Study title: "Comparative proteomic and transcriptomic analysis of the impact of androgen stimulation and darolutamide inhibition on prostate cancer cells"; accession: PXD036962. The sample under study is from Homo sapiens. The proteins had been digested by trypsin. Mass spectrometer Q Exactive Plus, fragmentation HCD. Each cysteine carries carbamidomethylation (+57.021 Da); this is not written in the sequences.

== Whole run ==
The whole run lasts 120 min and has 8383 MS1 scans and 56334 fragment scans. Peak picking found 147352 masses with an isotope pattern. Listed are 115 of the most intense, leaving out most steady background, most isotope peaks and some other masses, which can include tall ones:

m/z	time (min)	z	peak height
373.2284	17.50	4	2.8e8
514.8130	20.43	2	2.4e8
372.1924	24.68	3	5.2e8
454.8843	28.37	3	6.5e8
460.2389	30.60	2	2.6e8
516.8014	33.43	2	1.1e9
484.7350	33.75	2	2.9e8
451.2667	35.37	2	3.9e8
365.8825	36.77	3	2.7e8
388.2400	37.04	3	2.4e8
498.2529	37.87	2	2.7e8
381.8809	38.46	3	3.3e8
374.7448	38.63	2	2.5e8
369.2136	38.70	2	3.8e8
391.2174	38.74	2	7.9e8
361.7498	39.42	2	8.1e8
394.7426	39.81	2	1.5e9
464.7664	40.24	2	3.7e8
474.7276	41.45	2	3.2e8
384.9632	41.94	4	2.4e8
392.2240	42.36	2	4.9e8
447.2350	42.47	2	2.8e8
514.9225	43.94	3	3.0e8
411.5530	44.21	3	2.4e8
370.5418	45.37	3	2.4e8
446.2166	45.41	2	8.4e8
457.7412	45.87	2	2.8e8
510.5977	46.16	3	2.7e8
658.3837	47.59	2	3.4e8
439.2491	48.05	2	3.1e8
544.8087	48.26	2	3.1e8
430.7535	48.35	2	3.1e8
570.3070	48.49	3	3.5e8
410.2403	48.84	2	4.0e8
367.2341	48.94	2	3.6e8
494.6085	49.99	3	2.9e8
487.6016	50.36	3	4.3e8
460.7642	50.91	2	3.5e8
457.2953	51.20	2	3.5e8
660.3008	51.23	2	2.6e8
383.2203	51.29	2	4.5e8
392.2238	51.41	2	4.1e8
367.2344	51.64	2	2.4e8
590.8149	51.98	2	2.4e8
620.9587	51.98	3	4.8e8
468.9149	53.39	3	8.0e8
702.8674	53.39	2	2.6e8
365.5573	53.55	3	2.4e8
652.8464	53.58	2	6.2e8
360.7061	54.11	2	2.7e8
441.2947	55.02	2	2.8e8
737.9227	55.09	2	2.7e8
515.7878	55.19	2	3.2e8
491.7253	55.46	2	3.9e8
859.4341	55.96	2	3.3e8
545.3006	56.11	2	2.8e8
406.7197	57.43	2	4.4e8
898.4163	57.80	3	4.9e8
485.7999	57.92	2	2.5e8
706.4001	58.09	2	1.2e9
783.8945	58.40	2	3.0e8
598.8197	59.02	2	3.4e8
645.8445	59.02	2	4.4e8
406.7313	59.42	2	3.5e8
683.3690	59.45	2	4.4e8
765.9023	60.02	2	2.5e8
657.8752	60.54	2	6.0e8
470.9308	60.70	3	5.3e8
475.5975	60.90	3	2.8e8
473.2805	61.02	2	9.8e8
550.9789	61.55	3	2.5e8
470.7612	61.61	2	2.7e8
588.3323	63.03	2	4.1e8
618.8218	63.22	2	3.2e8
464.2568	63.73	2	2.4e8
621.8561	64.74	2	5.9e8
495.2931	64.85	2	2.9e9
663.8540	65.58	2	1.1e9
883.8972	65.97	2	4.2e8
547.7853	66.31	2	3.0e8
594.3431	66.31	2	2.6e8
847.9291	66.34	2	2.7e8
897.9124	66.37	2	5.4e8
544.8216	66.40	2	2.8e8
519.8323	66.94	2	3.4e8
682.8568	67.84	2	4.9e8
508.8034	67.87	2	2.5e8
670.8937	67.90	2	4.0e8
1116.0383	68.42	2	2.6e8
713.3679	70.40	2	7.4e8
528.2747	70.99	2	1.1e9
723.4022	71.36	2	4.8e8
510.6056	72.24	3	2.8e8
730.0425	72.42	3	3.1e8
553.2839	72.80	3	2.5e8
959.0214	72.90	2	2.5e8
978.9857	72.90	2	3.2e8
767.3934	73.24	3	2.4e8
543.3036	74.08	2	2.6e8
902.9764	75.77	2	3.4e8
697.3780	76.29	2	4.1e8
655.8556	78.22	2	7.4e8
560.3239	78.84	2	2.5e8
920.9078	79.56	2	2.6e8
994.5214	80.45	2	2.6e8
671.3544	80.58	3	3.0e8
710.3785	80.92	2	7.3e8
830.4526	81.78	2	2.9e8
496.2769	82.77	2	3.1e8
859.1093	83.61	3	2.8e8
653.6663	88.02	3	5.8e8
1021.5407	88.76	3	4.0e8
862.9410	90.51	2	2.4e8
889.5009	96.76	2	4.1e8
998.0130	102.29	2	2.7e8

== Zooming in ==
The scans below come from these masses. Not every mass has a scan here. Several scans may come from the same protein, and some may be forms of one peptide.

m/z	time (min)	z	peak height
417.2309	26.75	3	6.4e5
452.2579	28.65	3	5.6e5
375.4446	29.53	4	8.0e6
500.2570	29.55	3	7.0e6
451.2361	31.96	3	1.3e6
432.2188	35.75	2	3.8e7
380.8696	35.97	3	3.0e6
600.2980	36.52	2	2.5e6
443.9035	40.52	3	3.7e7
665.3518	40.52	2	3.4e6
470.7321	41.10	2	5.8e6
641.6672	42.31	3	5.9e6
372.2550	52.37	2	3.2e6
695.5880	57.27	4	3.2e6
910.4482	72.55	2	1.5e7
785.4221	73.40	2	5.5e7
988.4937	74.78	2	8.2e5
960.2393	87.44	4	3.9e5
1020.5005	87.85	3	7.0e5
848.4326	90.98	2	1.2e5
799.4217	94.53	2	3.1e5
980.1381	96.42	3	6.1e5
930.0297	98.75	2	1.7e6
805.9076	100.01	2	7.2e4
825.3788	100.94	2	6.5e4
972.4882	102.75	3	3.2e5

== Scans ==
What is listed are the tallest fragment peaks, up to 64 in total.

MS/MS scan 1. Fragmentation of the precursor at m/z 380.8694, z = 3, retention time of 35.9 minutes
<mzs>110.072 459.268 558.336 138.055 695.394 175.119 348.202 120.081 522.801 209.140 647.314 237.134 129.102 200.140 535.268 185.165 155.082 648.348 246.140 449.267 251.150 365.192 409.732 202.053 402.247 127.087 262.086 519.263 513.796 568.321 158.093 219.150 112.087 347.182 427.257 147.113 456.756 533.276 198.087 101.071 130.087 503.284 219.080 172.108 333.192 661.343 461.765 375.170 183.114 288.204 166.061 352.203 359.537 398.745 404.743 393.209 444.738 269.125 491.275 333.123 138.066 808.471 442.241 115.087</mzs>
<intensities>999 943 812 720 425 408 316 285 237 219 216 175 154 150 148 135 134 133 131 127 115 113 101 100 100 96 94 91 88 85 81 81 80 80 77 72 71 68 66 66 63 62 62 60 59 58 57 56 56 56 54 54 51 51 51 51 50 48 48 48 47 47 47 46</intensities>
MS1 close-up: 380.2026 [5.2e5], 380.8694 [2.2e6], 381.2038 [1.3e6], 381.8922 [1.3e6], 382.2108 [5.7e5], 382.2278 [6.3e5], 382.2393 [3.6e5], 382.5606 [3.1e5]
Proposed peptide: AM[Oxidation]NLHVGNLR (prob. 99%)
Labelled peaks: Imm-H at 110.072, y4 at 459.268, y5 at 558.336, y6 at 695.394, y1 at 175.119, y6 2+ at 348.202, internal-HV-CO at 209.140, internal-HV at 237.134, b2-CH4SO at 155.082, internal-LH at 251.150, internal-NLH at 365.192, y3 at 402.247, internal-M[Oxidation]N at 262.086, y1-NH3 at 158.093, Imm-R-NH3 at 112.087, b2 at 219.080, y8 2+ at 461.765, internal-M[Oxidation]NL at 375.170, y2 at 288.204, precursor-CH4SO 3+ at 359.537, y7 2+ at 404.743, b3-CH4SO at 269.125, b3 at 333.123, y7 at 808.471, y4-NH3 at 442.241

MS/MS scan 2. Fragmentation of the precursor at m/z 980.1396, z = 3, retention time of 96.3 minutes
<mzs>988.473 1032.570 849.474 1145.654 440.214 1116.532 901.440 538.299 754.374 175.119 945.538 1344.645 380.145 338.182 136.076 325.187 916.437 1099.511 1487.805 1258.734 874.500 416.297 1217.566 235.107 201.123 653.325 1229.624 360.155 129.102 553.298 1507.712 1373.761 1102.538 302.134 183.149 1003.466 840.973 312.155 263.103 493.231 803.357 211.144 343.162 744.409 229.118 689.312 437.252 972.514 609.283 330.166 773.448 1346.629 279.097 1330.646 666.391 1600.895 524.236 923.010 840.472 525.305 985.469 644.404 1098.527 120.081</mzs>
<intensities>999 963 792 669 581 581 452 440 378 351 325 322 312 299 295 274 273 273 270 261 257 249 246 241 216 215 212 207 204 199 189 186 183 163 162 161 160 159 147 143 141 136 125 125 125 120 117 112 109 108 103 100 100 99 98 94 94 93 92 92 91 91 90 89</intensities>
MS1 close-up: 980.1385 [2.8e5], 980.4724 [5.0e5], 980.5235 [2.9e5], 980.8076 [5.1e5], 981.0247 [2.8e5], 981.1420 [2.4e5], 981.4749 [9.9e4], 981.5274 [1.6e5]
Proposed peptide: KTENSENLSVDLTYDIQSFTDTVYR (prob. 99%)
Labelled peaks: y8 at 988.473, y9 at 1116.532, y7 at 901.440, y4 at 538.299, y6 at 754.374, y1 at 175.119, y11 at 1344.645, internal-TYD at 380.145, y2 at 338.182, Imm-Y at 136.076, b8 at 916.437, y9-NH3 at 1099.511, b11 at 1217.566, internal-SF at 235.107, internal-LS at 201.123, y5 at 653.325, y10 at 1229.624, y12 at 1507.712, b10 at 1102.538, internal-SVD at 302.134, b9 at 1003.466, internal-DLT-H2O at 312.155, b9-H2O 2+ at 493.231, b7 at 803.357, internal-DL at 229.118, b6 at 689.312, y3 at 437.252, b11 2+ at 609.283, internal-DLT at 330.166, y23-NH3 2+ at 1346.629, internal-YD at 279.097, b12 at 1330.646, b9-H2O at 985.469, y9-H2O at 1098.527, Imm-F at 120.081
Another precursor seems to contribute: DFPLNDLLSATELDKIR/2 at m/z 980.52, with b2 at 263.103, b3 at 360.155, y3 at 416.297, y6 at 773.448, y7 at 874.500, y8 at 945.538, y9 at 1032.570, y10 at 1145.654, y11 at 1258.734, y12 at 1373.761, y13 at 1487.805, y14 at 1600.895

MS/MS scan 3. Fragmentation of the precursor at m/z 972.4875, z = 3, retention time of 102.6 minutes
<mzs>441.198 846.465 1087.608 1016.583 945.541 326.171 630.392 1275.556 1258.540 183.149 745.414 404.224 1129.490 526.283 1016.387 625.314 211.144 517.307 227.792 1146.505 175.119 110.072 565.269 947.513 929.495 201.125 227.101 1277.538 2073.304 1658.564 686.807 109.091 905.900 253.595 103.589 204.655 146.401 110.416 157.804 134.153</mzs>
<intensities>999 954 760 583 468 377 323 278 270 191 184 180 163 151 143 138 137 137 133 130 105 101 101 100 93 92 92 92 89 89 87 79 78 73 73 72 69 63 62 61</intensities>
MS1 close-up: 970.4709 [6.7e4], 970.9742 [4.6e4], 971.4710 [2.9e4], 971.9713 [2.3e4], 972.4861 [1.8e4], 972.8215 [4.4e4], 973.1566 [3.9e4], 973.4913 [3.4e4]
Proposed peptide: QGSLYHEM[Oxidation]AIEPLDDIAAVTDILTQR (prob. 90%)
Labelled peaks: internal-PLDD at 441.198, y7 at 846.465, y10 at 1087.608, y9 at 1016.583, y8 at 945.541, internal-PLD at 326.171, y5 at 630.392, b11 at 1275.556, b11-NH3 at 1258.540, internal-PL-CO at 183.149, y6 at 745.414, y3 at 404.224, b10-NH3 at 1129.490, internal-PLDDIA at 625.314, internal-PL at 211.144, y4 at 517.307, b10 at 1146.505, y1 at 175.119, Imm-H at 110.072, internal-EP at 227.101, b12 2+ at 686.807

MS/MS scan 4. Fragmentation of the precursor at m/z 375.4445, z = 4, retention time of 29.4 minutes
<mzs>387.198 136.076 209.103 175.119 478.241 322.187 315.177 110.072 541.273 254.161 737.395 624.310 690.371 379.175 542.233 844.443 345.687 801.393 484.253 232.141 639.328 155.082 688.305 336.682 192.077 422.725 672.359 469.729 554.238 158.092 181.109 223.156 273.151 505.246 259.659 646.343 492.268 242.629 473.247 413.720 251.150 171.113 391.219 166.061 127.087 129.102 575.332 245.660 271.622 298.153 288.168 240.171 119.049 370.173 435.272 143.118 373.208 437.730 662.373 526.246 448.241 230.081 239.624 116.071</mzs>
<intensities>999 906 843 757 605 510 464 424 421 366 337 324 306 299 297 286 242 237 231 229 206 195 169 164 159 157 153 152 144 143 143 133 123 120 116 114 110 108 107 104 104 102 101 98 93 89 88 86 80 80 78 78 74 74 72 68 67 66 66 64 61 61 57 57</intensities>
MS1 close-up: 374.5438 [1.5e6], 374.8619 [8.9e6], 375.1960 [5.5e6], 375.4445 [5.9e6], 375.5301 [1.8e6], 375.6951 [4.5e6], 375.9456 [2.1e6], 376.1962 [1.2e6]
Proposed peptide: RPHTPTPGIYM[Oxidation]GR (prob. 99%)
Labelled peaks: Imm-Y at 136.076, y1 at 175.119, y4-CH4SO at 478.241, y3-CH4SO at 315.177, Imm-H at 110.072, b2 at 254.161, b6 at 690.371, y3 at 379.175, y4 at 542.233, b8 at 844.443, b6 2+ at 345.687, y2 at 232.141, b6-H2O 2+ at 336.682, b8 2+ at 422.725, b6-H2O at 672.359, y1-NH3 at 158.092, b4 at 492.268, b8-H2O 2+ at 413.720, b3 at 391.219, y4 2+ at 271.622, b3-H2O at 373.208, a6 at 662.373, y4-CH4SO 2+ at 239.624

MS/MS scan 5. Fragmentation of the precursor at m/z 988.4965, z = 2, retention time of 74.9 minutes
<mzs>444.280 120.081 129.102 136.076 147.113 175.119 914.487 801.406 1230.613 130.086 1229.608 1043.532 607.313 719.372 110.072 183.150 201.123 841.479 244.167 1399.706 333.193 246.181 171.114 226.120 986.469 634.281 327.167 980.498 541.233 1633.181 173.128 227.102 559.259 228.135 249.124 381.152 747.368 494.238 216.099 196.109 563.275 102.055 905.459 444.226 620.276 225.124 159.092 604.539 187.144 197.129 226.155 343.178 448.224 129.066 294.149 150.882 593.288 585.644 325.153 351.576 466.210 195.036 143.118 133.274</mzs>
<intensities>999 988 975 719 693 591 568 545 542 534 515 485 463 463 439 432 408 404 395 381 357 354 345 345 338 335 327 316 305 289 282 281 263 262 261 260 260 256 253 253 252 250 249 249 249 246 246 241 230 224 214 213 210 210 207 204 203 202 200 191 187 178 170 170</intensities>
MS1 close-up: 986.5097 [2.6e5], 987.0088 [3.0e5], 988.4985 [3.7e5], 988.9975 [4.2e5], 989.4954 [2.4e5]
Proposed peptide: KGFS[Formyl]EGLWEIENNPTVK (prob. 50%); else [Formyl]-KGFSEGLWEIENNPTVK (prob. 25%); else K[Formyl]GFSEGLWEIENNPTVK (prob. 10%)
Positional isomers that this scan does not fully resolve.
Labelled peaks for the first candidate: y4 at 444.280, Imm-F at 120.081, y1-H2O at 129.102, y1 at 147.113, y8 at 914.487, y7 at 801.406, y10 iso1 at 1230.613, y1-NH3 at 130.086, y10 at 1229.608, y9 at 1043.532, a7 at 719.372, y12 at 1399.706, b3 at 333.193, y2 at 246.181, b6 at 634.281, b5-H2O at 559.259, b7 at 747.368, Imm-E at 102.055, Imm-W at 159.092, b4 at 448.224

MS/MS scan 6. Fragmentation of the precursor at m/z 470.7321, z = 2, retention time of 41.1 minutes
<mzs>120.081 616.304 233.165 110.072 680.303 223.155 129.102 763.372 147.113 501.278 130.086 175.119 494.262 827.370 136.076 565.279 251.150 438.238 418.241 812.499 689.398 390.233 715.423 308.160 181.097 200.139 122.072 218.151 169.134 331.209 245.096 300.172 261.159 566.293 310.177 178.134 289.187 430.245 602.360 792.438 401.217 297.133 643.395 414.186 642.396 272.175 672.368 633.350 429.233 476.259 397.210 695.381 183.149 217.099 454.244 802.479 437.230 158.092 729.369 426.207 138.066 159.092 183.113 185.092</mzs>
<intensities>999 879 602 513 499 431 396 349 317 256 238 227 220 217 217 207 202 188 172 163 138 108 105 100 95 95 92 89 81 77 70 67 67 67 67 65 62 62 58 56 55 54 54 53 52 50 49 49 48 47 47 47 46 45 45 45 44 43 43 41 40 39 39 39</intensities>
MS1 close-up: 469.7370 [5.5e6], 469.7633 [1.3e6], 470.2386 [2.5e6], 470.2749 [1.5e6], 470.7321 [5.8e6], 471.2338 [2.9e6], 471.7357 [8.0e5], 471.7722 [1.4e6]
Proposed peptide: LFDM[Oxidation]SGVR (prob. 99%)
Labelled peaks: Imm-F at 120.081, y6-CH4SO at 616.304, a2 at 233.165, y6 at 680.303, y7-CH4SO at 763.372, y5-CH4SO at 501.278, y1 at 175.119, y7 at 827.370, y5 at 565.279, y4 at 418.241, y3 at 331.209, b2 at 261.159, y4-NH3 at 401.217, y7 2+ at 414.186, y1-NH3 at 158.092
Another precursor seems to contribute: HIWITAAK/2 at m/z 470.27, with y1 at 147.113, y2 at 218.151, b2 at 251.150, y3 at 289.187, y4 at 390.233, b3 at 437.230, y6 at 689.398, y7 at 802.479

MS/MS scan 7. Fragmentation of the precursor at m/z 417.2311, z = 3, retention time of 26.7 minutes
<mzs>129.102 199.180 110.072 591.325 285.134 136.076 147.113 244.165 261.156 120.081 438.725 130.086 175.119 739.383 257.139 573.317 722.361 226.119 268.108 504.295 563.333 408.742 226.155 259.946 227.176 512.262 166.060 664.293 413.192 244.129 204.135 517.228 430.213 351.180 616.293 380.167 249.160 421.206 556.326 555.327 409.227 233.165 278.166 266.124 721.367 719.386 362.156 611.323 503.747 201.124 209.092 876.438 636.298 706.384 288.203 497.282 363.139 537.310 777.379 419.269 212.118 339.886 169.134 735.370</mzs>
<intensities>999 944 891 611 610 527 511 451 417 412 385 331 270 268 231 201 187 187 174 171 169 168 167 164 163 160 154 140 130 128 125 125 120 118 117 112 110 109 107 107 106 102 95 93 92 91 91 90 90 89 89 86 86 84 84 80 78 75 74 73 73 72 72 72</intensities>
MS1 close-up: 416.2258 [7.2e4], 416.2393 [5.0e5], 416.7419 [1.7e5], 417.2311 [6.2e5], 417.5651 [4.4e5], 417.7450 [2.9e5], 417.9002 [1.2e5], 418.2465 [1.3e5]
Proposed peptide: LIFHQNHVNK (prob. 99%)
Labelled peaks: y1-H2O at 129.102, a2 at 199.180, Imm-H at 110.072, y1 at 147.113, y2 at 261.156, Imm-F at 120.081, y7 2+ at 438.725, y1-NH3 at 130.086, y6 at 739.383, y6-NH3 at 722.361, b2 at 227.176, y8 2+ at 512.262, internal-FHQ at 413.192, y2-NH3 at 244.129, internal-HQNH at 517.228, y7-NH3 2+ at 430.213, internal-HQN at 380.167, y5 at 611.323, y8-NH3 2+ at 503.747, y7 at 876.438, y4 at 497.282

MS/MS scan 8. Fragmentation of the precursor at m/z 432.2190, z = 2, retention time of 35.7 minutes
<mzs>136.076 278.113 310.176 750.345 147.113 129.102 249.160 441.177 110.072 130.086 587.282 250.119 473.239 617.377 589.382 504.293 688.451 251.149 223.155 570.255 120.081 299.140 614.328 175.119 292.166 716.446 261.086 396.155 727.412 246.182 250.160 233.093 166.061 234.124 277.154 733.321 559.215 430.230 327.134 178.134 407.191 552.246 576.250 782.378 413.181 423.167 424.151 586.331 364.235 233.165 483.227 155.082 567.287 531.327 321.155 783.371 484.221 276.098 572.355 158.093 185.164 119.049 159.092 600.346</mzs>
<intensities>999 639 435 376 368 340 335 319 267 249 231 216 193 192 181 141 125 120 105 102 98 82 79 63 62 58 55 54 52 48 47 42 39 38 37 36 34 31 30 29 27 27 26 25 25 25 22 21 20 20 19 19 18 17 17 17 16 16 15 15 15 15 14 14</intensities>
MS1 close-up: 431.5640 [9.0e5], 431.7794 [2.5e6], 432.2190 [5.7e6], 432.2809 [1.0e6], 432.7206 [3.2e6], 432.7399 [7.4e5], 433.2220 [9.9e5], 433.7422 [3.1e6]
Proposed peptide: LYMPDPK (prob. 75%)
Labelled peaks: Imm-Y at 136.076, y6 at 750.345, y1 at 147.113, y1-H2O at 129.102, a2 at 249.160, y1-NH3 at 130.086, y5 at 587.282, y5-NH3 at 570.255, b2 at 277.154, y6-NH3 at 733.321

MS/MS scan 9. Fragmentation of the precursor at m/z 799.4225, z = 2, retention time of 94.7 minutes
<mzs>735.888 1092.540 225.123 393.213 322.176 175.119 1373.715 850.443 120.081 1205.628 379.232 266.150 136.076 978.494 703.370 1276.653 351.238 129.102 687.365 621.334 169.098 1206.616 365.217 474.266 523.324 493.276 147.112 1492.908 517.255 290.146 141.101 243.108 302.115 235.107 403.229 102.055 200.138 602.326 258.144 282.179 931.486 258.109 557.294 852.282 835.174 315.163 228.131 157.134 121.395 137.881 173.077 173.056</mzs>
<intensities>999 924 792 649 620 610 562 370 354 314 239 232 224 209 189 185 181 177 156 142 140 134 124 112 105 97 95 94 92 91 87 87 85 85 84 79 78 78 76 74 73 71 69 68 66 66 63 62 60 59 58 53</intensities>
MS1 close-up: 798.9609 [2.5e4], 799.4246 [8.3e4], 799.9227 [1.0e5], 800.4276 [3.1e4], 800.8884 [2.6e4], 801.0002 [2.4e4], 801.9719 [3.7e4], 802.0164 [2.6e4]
Proposed peptide: [Formyl]-VPPAINQFTQALDR (prob. 85%)
Labelled peaks: y13 2+ at 735.888, y9 at 1092.540, b2 at 225.123, b4 at 393.213, b3 at 322.176, y1 at 175.119, y12 at 1373.715, y7 at 850.443, Imm-F at 120.081, y10 at 1205.628, internal-PPAI at 379.232, internal-PPA at 266.150, y8 at 978.494, y6 at 703.370, y11 at 1276.653, y12 2+ at 687.365, internal-PPAINQ at 621.334, internal-PA at 169.098, a4 at 365.217, y4 at 474.266, internal-PPAIN at 493.276, y2 at 290.146, internal-PA-CO at 141.101, internal-NQ at 243.108, y3 at 403.229, y5 at 602.326, internal-PAI at 282.179

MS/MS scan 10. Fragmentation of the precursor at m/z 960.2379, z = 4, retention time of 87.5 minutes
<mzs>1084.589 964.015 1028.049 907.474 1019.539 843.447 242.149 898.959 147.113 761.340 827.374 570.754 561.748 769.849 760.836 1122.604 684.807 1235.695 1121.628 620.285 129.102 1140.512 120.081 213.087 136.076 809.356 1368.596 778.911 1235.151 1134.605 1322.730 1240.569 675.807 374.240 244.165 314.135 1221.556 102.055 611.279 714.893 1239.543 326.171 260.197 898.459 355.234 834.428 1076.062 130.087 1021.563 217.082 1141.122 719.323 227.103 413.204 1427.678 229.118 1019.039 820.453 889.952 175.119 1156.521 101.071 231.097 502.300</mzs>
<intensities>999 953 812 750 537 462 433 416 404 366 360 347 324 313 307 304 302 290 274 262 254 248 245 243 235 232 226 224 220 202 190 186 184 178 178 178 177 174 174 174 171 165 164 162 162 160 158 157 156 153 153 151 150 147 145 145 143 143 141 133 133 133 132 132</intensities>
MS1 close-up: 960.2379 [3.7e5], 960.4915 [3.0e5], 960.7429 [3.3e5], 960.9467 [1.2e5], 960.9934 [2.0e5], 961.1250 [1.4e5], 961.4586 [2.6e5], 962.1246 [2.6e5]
Proposed peptide: ETIM[Oxidation]AHQPTDVESTLLQLQEQNTAIREELNQLK isolated at M+1 (prob. 98%)
Labelled peaks: y18 2+ at 1084.589, y16 2+ at 964.015, y17 2+ at 1028.049, y15 2+ at 907.474, y17-NH3 2+ at 1019.539, y14 2+ at 843.447, internal-LQ at 242.149, y15-NH3 2+ at 898.959, y1 at 147.113, b7 at 827.374, b10 2+ at 570.754, b10-H2O 2+ at 561.748, b14-H2O 2+ at 769.849, b12 2+ at 684.807, b11 2+ at 620.285, y1-H2O at 129.102, b10 at 1140.512, b2-H2O at 213.087, b7-H2O at 809.356, b12 at 1368.596, y13 2+ at 778.911, y21 2+ at 1235.151, b12-H2O 2+ at 675.807, internal-PTD at 314.135, b11-H2O at 1221.556, a1 at 102.055, b11-H2O 2+ at 611.279, y12 2+ at 714.893, b3-H2O at 326.171, y2 at 260.197, y15-H2O 2+ at 898.459, internal-LLQ at 355.234, y14-H2O 2+ at 834.428, y18-NH3 2+ at 1076.062, y1-NH3 at 130.087, internal-TD at 217.082, y19 2+ at 1141.122, b13-H2O 2+ at 719.323, internal-PTDV at 413.204, internal-VE at 229.118, y17-H2O 2+ at 1019.039, Imm-Q at 101.071, b2 at 231.097, y4 at 502.300

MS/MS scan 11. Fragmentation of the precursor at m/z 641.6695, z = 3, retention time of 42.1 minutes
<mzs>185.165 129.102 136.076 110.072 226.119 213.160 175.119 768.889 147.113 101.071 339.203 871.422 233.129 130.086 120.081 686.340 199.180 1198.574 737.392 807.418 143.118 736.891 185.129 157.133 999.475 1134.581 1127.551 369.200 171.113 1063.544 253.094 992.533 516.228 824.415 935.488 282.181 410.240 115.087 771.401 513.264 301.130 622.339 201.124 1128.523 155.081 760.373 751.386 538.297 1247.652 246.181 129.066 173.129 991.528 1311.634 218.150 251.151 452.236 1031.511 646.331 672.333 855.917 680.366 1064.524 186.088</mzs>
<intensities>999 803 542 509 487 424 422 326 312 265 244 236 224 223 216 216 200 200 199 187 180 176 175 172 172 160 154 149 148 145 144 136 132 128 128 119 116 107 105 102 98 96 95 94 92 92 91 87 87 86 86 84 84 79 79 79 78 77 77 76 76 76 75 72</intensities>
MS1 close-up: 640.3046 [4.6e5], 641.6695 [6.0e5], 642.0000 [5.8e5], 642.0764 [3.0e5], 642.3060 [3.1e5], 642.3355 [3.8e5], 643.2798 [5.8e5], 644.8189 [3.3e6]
Proposed peptide: VLSSPQLAQQGQGLM[Oxidation]GHR (prob. 99%)
Labelled peaks: a2 at 185.165, Imm-H at 110.072, b2 at 213.160, y1 at 175.119, y14 2+ at 768.889, Imm-Q at 101.071, internal-PQL at 339.203, y8 at 871.422, y6 at 686.340, y11 at 1198.574, y14-CH4SO 2+ iso1 at 737.392, y8-CH4SO at 807.418, y14-CH4SO 2+ at 736.891, y9 at 999.475, y11-CH4SO at 1134.581, y3 at 369.200, y10-CH4SO at 1063.544, b3-H2O at 282.181, internal-PQLA at 410.240, y6-CH4SO at 622.339, y14-NH3 2+ at 760.373, internal-PQLAQ at 538.297, y12-CH4SO at 1247.652, y4-CH4SO at 452.236, y16 2+ at 855.917

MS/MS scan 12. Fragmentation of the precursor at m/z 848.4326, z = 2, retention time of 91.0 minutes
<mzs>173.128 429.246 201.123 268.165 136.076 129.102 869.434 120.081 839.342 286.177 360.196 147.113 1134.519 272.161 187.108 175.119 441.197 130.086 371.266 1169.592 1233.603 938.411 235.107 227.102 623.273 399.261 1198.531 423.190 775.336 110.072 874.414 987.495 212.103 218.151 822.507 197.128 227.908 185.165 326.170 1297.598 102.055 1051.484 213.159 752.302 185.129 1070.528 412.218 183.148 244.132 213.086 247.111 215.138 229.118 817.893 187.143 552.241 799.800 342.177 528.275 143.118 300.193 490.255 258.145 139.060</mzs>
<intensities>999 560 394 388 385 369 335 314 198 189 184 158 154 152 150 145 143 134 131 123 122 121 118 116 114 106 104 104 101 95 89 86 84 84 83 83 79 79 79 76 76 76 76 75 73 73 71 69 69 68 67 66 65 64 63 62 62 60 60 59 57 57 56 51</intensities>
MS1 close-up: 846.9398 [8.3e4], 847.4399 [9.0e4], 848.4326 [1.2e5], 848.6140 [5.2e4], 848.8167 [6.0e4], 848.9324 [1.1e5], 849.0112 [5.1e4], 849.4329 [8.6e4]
Proposed peptide: VSVIVM[Oxidation]LVSEAEM[Oxidation]EK (prob. 99%)
Labelled peaks: b3-H2O at 268.165, y1-H2O at 129.102, y7 at 839.342, b3 at 286.177, internal-IVM[Oxidation] at 360.196, y1 at 147.113, b2 at 187.108, y1-NH3 at 130.086, a4 at 371.266, y11-CH4SO at 1233.603, y8 at 938.411, y5 at 623.273, b4 at 399.261, y10 at 1198.531, y3 at 423.190, y8-CH4SO at 874.414, y9-CH4SO at 987.495, y11 at 1297.598, Imm-E at 102.055, y9 at 1051.484, y6 at 752.302, y4 at 552.241, internal-SVI at 300.193, y2-H2O at 258.145

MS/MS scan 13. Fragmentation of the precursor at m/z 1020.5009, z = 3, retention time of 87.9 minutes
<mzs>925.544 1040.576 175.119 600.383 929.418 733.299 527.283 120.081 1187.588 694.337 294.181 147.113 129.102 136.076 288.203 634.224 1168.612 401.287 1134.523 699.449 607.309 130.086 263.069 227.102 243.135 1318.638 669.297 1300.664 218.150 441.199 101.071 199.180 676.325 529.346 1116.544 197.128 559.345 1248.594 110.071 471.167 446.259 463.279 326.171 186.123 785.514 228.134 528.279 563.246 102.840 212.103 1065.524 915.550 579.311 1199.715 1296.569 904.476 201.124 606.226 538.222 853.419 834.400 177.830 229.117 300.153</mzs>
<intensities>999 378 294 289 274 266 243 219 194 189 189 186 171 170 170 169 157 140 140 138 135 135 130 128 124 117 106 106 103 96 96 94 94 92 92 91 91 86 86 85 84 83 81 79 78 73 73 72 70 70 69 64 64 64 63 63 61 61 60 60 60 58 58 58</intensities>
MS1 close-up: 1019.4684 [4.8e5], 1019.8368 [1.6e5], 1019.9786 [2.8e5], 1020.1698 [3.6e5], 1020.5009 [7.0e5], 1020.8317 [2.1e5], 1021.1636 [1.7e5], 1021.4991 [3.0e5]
Proposed peptide: KSDYISPLDDLAFDM[Oxidation]YQDPEVAQIIR isolated at M+1 (prob. 99%)
Labelled peaks: y8 at 925.544, y9 at 1040.576, y1 at 175.119, y5 at 600.383, Imm-F at 120.081, b6 at 694.337, Imm-Y at 136.076, y2 at 288.203, y3 at 401.287, b10 at 1134.523, y6 at 699.449, b5 at 607.309, internal-DM[Oxidation] at 263.069, internal-PE at 227.102, b12 at 1318.638, internal-PLDD at 441.199, Imm-Q at 101.071, b6-H2O at 676.325, y4 at 529.346, y8 2+ at 463.279, internal-PLD at 326.171, a5 at 579.311, b8 at 904.476, internal-IS at 201.124, internal-LD at 229.117, internal-DLA at 300.153

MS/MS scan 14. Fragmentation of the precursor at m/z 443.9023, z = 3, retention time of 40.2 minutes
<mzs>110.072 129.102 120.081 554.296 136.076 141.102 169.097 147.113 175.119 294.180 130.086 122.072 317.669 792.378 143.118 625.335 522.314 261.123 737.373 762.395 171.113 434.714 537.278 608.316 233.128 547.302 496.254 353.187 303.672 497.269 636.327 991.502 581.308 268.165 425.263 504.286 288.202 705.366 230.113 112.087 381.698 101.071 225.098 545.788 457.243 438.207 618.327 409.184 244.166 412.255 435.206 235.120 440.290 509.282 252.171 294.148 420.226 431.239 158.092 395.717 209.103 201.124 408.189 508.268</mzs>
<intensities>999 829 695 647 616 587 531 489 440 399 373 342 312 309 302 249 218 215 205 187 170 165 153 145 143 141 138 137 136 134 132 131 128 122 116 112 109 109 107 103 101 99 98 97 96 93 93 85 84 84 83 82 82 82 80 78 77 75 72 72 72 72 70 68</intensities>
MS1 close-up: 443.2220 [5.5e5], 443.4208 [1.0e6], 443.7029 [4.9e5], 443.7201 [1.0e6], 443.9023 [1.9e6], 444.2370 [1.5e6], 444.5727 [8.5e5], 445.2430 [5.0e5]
Proposed peptide: APAVTQHAPYFK (prob. 99%)
Labelled peaks: Imm-H at 110.072, y1-H2O at 129.102, Imm-F at 120.081, y4 at 554.296, Imm-Y at 136.076, a2 at 141.102, b2 at 169.097, y1 at 147.113, y2 at 294.180, y1-NH3 at 130.086, internal-AV-CO at 143.118, y5 at 625.335, internal-PY at 261.123, y6 at 762.395, internal-AV at 171.113, internal-PY-CO at 233.128, y8 2+ at 496.254, b7 2+ at 353.187, internal-PAVTQ at 497.269, y8 at 991.502, y10 2+ at 581.308, internal-PAV at 268.165, b7 at 705.366, internal-TQ at 230.113, y6 2+ at 381.698, Imm-Q at 101.071, y9 2+ at 545.788, y3 at 457.243, internal-TQHA at 438.207, y11 3+ at 420.226, internal-HA at 209.103, internal-VT at 201.124, internal-PYF at 408.189

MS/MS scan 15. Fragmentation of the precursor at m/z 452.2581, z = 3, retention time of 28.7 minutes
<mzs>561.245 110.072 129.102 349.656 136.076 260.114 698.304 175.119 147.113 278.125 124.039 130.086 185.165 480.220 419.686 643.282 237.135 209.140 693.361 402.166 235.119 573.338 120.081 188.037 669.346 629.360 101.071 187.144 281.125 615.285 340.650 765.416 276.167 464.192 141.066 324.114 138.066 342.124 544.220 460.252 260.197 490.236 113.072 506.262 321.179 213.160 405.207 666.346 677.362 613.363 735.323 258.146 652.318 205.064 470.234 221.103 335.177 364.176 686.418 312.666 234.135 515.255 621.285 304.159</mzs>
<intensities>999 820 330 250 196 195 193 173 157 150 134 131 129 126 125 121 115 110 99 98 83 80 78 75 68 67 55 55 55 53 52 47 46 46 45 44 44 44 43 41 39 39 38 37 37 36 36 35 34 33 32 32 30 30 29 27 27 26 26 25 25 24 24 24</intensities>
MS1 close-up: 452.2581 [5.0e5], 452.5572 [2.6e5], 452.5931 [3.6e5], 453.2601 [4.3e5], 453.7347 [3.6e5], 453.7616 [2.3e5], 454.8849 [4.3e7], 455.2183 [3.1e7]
Proposed peptide: KFQQHILGQQK (prob. 99%)
Labelled peaks: Imm-H at 110.072, y1-H2O at 129.102, y1 at 147.113, y1-NH3 at 130.086, y5 at 573.338, Imm-F at 120.081, b5 at 669.346, Imm-Q at 101.071, b2 at 276.167, y4 at 460.252, y2-NH3 at 258.146, b5-NH3 at 652.318, b5 2+ at 335.177, y6 at 686.418
Another precursor seems to contribute: HVENYLK/2 at m/z 451.74, with b2 at 237.135, y2 at 260.197, b4 at 480.220, b5 at 643.282, y5 at 666.346, y6 at 765.416

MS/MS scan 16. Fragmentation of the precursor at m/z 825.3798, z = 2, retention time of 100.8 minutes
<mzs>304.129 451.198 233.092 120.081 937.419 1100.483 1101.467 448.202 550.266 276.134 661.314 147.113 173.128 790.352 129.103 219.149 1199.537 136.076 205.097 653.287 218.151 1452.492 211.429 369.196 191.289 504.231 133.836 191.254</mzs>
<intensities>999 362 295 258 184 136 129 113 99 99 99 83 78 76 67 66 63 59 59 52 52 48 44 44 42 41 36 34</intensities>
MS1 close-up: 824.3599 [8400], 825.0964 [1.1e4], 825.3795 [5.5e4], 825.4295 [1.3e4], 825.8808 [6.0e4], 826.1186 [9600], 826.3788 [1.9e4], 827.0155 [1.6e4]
Proposed peptide: [Formyl]-GFAFVYFENVDDAK (prob. 90%)
Labelled peaks: b3 at 304.129, b4 at 451.198, b2 at 233.092, Imm-F at 120.081, y8 at 937.419, y9 at 1100.483, y4 at 448.202, b5 at 550.266, a3 at 276.134, y6 at 661.314, y1 at 147.113, y7 at 790.352, y1-H2O at 129.103, y10 at 1199.537, Imm-Y at 136.076, a2 at 205.097, y2 at 218.151

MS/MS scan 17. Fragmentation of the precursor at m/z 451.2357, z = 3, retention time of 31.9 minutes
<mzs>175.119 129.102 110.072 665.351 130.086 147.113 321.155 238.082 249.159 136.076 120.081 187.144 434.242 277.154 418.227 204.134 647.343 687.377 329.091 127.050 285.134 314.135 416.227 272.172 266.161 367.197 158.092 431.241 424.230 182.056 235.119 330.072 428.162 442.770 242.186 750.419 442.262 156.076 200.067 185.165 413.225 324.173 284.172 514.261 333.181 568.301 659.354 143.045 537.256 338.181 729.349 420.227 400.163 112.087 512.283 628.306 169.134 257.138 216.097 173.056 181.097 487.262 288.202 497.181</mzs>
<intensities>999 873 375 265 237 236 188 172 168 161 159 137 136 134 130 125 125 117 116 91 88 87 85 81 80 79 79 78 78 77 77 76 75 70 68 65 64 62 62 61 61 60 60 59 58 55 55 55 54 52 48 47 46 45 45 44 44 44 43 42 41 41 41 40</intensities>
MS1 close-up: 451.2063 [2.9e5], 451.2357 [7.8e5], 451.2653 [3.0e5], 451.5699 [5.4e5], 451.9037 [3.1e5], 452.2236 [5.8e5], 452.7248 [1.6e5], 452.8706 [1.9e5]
Proposed peptide: [Formyl]-NGM[Oxidation]VLKPHFHK (prob. 80%)
Labelled peaks: y1-H2O at 129.102, Imm-H at 110.072, y5 at 665.351, y1-NH3 at 130.086, y1 at 147.113, Imm-F at 120.081, b3-H2O at 329.091, y2-H2O at 266.161, y3 at 431.241, b2-H2O at 182.056, b3-NH3 at 330.072, b4-H2O at 428.162, b2 at 200.067, y2 at 284.172, y5 2+ at 333.181, y4 at 568.301, b1 at 143.045

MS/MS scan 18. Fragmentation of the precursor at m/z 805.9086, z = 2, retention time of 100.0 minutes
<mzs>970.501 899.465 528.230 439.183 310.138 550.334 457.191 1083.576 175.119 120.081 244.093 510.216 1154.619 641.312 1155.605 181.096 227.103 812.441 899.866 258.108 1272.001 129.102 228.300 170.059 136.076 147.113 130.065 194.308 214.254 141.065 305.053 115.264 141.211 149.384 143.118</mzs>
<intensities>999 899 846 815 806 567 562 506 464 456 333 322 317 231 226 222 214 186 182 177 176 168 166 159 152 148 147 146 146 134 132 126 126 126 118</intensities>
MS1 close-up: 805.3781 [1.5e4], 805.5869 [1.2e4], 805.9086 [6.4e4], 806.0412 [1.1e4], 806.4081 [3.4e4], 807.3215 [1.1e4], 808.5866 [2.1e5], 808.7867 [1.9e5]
Proposed peptide: [Formyl]-TPTEALASFDYIVR (prob. 90%)
Labelled peaks: y8 at 970.501, y7 at 899.465, b5 at 528.230, b4-H2O at 439.183, b3-H2O at 310.138, y4 at 550.334, b4 at 457.191, y9 at 1083.576, y1 at 175.119, Imm-F at 120.081, b5-H2O at 510.216, y10 at 1154.619, b6 at 641.312, b2 at 227.103, y6 at 812.441, Imm-Y at 136.076

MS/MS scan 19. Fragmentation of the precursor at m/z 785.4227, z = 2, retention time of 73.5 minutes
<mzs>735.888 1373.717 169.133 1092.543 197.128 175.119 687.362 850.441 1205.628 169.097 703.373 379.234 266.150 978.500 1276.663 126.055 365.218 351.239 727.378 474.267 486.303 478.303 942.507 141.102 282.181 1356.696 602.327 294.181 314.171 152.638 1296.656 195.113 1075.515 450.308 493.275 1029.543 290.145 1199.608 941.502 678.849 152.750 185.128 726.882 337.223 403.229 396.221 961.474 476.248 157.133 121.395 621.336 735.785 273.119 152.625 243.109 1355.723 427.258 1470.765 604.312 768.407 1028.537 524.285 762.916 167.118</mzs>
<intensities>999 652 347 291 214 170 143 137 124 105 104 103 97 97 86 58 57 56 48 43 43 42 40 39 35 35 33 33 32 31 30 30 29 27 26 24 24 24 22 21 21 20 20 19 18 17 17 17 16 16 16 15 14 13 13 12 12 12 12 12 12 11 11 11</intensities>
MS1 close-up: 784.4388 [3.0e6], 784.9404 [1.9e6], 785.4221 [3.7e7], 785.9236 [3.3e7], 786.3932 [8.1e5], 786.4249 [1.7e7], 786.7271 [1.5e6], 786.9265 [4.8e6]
Compared with scan 9, this peptide measures about 28.00 Da lighter. Shared peaks include that scan's y7, y8, y9, y10, y11, y12, y12 2+ and y13 2+. Moved by the same mass: that scan's b2 to 197.128, b3 to 294.181, b4 to 365.218.
Proposed peptide: VPPAINQFTQALDR (prob. 99%)
Labelled peaks: y13 2+ at 735.888, y12 at 1373.717, a2 at 169.133, y9 at 1092.543, b2 at 197.128, y1 at 175.119, y12 2+ at 687.362, y7 at 850.441, y10 at 1205.628, internal-PA at 169.097, y6 at 703.373, internal-PPAI at 379.234, internal-PPA at 266.150, y8 at 978.500, y11 at 1276.663, b4 at 365.218, y13-NH3 2+ at 727.378, y4 at 474.267, b5 at 478.303, internal-PA-CO at 141.102, internal-PAI at 282.181, y12-NH3 at 1356.696, y5 at 602.327, b3 at 294.181, internal-PP at 195.113, y9-NH3 at 1075.515, a5 at 450.308, internal-PPAIN at 493.275, y2 at 290.145, y12-NH3 2+ at 678.849, internal-AI at 185.128, y13-H2O 2+ at 726.882, a4 at 337.223, y3 at 403.229, internal-PAIN at 396.221, y8-NH3 at 961.474, internal-AI-CO at 157.133, internal-PPAINQ at 621.336, y2-NH3 at 273.119, internal-NQ at 243.109, y13 at 1470.765, internal-PAINQ at 524.285, internal-PP-CO at 167.118

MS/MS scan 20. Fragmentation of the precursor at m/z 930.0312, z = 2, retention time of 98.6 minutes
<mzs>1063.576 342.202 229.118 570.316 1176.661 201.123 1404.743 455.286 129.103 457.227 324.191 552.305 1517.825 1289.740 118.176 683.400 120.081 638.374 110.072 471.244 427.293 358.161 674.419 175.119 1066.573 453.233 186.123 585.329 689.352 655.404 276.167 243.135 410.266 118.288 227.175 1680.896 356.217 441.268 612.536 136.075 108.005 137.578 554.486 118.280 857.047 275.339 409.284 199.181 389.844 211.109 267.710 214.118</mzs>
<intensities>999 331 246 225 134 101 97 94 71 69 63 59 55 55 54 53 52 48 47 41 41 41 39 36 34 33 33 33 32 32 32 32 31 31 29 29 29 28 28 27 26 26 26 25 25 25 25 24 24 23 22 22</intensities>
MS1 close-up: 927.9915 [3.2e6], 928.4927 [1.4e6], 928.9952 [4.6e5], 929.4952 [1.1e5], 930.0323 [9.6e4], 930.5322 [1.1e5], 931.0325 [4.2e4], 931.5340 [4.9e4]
Proposed peptide: EVILDLIPYESIVVTR (prob. 99%)
Labelled peaks: y9 at 1063.576, b3 at 342.202, b2 at 229.118, b5 at 570.316, y10 at 1176.661, a2 at 201.123, b4 at 455.286, b3-H2O at 324.191, b5-H2O at 552.305, y11 at 1289.740, b6 at 683.400, a4 at 427.293, y6 at 674.419, y1 at 175.119, internal-PYESIV at 689.352, a6 at 655.404, y2 at 276.167, internal-IL at 227.175, internal-VILD at 441.268, Imm-Y at 136.075, internal-IL-CO at 199.181, b2-H2O at 211.109

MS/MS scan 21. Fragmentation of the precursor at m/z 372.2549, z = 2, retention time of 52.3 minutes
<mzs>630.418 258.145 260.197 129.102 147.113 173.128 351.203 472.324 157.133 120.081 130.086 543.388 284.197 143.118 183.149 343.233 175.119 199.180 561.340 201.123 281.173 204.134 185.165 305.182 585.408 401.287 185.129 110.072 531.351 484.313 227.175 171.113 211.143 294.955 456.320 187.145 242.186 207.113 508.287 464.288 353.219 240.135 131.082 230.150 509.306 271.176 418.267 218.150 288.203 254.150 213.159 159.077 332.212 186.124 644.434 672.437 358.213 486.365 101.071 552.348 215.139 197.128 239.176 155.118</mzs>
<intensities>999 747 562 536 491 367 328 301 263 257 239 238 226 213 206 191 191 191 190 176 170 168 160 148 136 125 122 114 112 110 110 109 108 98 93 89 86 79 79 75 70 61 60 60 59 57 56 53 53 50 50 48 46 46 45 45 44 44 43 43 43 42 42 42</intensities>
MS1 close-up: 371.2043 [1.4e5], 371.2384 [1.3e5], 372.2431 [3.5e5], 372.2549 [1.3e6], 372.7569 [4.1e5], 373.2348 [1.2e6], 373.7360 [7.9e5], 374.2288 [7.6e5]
Proposed peptide: LSGLLIK (prob. 40%); else LSGLILK (prob. 40%); else ISGIILK (prob. 20%)
The sequence fits with Ile and with Leu.
Labelled peaks for the first candidate: y6 at 630.418, b3 at 258.145, y2 at 260.197, y1-H2O at 129.102, y1 at 147.113, a2 at 173.128, y1-NH3 at 130.086, y5 at 543.388, internal-GLL at 284.197, internal-GL-CO at 143.118, internal-LL-CO at 199.180, b2 at 201.123, b5 at 484.313, internal-LL at 227.175, internal-GL at 171.113, a5 at 456.320, y2-H2O at 242.186, b4-H2O at 353.219, b3-H2O at 240.135, a3 at 230.150, y4 at 486.365

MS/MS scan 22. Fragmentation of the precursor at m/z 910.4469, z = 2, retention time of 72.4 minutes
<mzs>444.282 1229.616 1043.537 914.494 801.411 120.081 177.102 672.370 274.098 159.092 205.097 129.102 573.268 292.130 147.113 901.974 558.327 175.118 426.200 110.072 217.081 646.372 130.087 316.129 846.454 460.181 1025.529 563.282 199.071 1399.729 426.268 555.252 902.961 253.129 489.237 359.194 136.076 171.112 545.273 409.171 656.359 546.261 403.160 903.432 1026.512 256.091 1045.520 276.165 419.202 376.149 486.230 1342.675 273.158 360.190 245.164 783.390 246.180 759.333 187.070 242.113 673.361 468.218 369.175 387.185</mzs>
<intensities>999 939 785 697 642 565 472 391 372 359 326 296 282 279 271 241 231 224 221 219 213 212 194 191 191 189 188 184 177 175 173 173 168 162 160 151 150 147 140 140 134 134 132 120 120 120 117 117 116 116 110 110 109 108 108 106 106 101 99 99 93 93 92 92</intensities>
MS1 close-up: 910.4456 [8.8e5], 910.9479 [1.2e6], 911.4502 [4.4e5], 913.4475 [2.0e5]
Proposed peptide: GFSEGLWEIENNPTVK (prob. 99%)
Labelled peaks: y4 at 444.282, y10 at 1229.616, y9 at 1043.537, y8 at 914.494, y7 at 801.411, Imm-F at 120.081, a2 at 177.102, y6 at 672.370, Imm-W at 159.092, b2 at 205.097, y1-H2O at 129.102, b6-H2O at 573.268, b3 at 292.130, y1 at 147.113, y5 at 558.327, internal-SE at 217.081, y1-NH3 at 130.087, internal-WE at 316.129, b5-H2O at 460.181, y9-H2O at 1025.529, internal-SE-H2O at 199.071, y12 at 1399.729, y4-H2O at 426.268, internal-GL at 171.112, b4-H2O at 403.160, y9-NH3 at 1026.512, y2 at 246.180, internal-EG at 187.070, internal-SEGL at 387.185

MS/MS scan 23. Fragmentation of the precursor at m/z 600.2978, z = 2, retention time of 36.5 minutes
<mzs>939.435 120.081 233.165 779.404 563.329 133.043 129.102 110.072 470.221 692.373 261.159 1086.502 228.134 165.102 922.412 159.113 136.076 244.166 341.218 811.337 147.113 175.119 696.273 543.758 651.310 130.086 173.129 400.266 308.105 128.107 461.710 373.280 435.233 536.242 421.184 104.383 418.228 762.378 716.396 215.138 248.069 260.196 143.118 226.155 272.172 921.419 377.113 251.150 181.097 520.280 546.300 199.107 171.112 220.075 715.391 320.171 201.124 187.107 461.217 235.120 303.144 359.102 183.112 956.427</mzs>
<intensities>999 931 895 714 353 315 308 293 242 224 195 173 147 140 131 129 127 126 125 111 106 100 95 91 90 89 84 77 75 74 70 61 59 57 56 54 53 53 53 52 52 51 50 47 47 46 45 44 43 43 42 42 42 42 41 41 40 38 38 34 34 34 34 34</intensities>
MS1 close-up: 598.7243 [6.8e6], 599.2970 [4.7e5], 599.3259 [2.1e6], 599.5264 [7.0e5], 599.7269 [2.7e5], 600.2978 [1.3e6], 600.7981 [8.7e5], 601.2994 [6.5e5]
Proposed peptide: LFKCKECSK (prob. 98%)
Labelled peaks: y7 at 939.435, Imm-F at 120.081, a2 at 233.165, Imm-C(cam) at 133.043, y1-H2O at 129.102, y7 2+ at 470.221, b2 at 261.159, y8 at 1086.502, y7-NH3 at 922.412, y6 at 811.337, y1 at 147.113, y8 2+ at 543.758, y5 at 651.310, y1-NH3 at 130.086, y7-NH3 2+ at 461.710, internal-CS at 248.069, y7-H2O at 921.419, internal-ECS at 377.113, internal-CS-CO at 220.075, y7-H2O 2+ at 461.217, internal-ECS-H2O at 359.102

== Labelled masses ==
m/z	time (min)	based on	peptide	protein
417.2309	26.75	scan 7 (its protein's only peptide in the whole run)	LIFHQNHVNK	CEP104 (rests on one peptide)
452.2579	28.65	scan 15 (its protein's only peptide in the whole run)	KFQQHILGQQK	TAOK2 (rests on one peptide)
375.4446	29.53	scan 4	RPHTPTPGIYM[Oxidation]GR	TRA2B
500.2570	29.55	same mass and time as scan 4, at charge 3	RPHTPTPGIYM[Oxidation]GR	TRA2B
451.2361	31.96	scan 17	[Formyl]-NGM[Oxidation]VLKPHFHK (uncertain)	RPL13, if the peptide is right
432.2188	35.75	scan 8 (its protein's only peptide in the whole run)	LYMPDPK (uncertain)	NRG2, if the peptide is right (rests on one peptide)
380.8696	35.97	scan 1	AM[Oxidation]NLHVGNLR	PTPN23
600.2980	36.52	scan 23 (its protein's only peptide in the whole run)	LFKCKECSK	ZNF354A (rests on one peptide)
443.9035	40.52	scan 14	APAVTQHAPYFK	PRDX3
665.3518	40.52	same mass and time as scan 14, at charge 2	APAVTQHAPYFK	PRDX3
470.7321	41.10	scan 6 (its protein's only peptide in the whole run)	LFDM[Oxidation]SGVR	WDR37 (rests on one peptide)
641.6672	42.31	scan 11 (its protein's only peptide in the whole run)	VLSSPQLAQQGQGLM[Oxidation]GHR	KMT2D (rests on one peptide)
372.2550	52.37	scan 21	LSGLLIK (I or L uncertain)	TNPO1 (or a close relative)
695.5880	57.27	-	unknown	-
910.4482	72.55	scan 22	GFSEGLWEIENNPTVK	HDGF
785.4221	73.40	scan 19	VPPAINQFTQALDR	RPL7A
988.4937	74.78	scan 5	KGFS[Formyl]EGLWEIENNPTVK (site uncertain)	HDGF
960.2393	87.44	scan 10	ETIM[Oxidation]AHQPTDVESTLLQLQEQNTAIREELNQLK isolated at M+1	SPECC1L
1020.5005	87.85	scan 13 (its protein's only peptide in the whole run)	KSDYISPLDDLAFDM[Oxidation]YQDPEVAQIIR isolated at M+1	CEP104 (rests on one peptide)
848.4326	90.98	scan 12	VSVIVM[Oxidation]LVSEAEM[Oxidation]EK	PTPN23
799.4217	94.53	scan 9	[Formyl]-VPPAINQFTQALDR	RPL7A
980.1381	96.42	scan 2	KTENSENLSVDLTYDIQSFTDTVYR	PAPOLA
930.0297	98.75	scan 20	EVILDLIPYESIVVTR	QSOX2
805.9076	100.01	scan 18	[Formyl]-TPTEALASFDYIVR	PTGES2
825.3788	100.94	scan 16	[Formyl]-GFAFVYFENVDDAK	TRA2B
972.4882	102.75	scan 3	QGSLYHEM[Oxidation]AIEPLDDIAAVTDILTQR	RTKN

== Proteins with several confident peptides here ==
- Scans 1 and 12: 2 peptides of Tyrosine-protein phosphatase non-receptor type 23 (PTPN23, Q9H3S7). These scans cover residues 518-527 and 1282-1296 of its 1636 residues.
- Scans 4 and 16: 2 peptides of Transformer-2 protein homolog beta (TRA2B, P62995). These scans cover residues 160-173 and 198-210 of its 288 residues.
- Scans 5 and 22: 2 peptides of Hepatoma-derived growth factor (HDGF, P51858). These scans cover residues 80-96 of its 240 residues.
- Scans 7 and 13: 2 peptides of Centrosomal protein of 104 kDa (CEP104, O60308). These scans cover residues 127-136 and 190-215 of its 925 residues.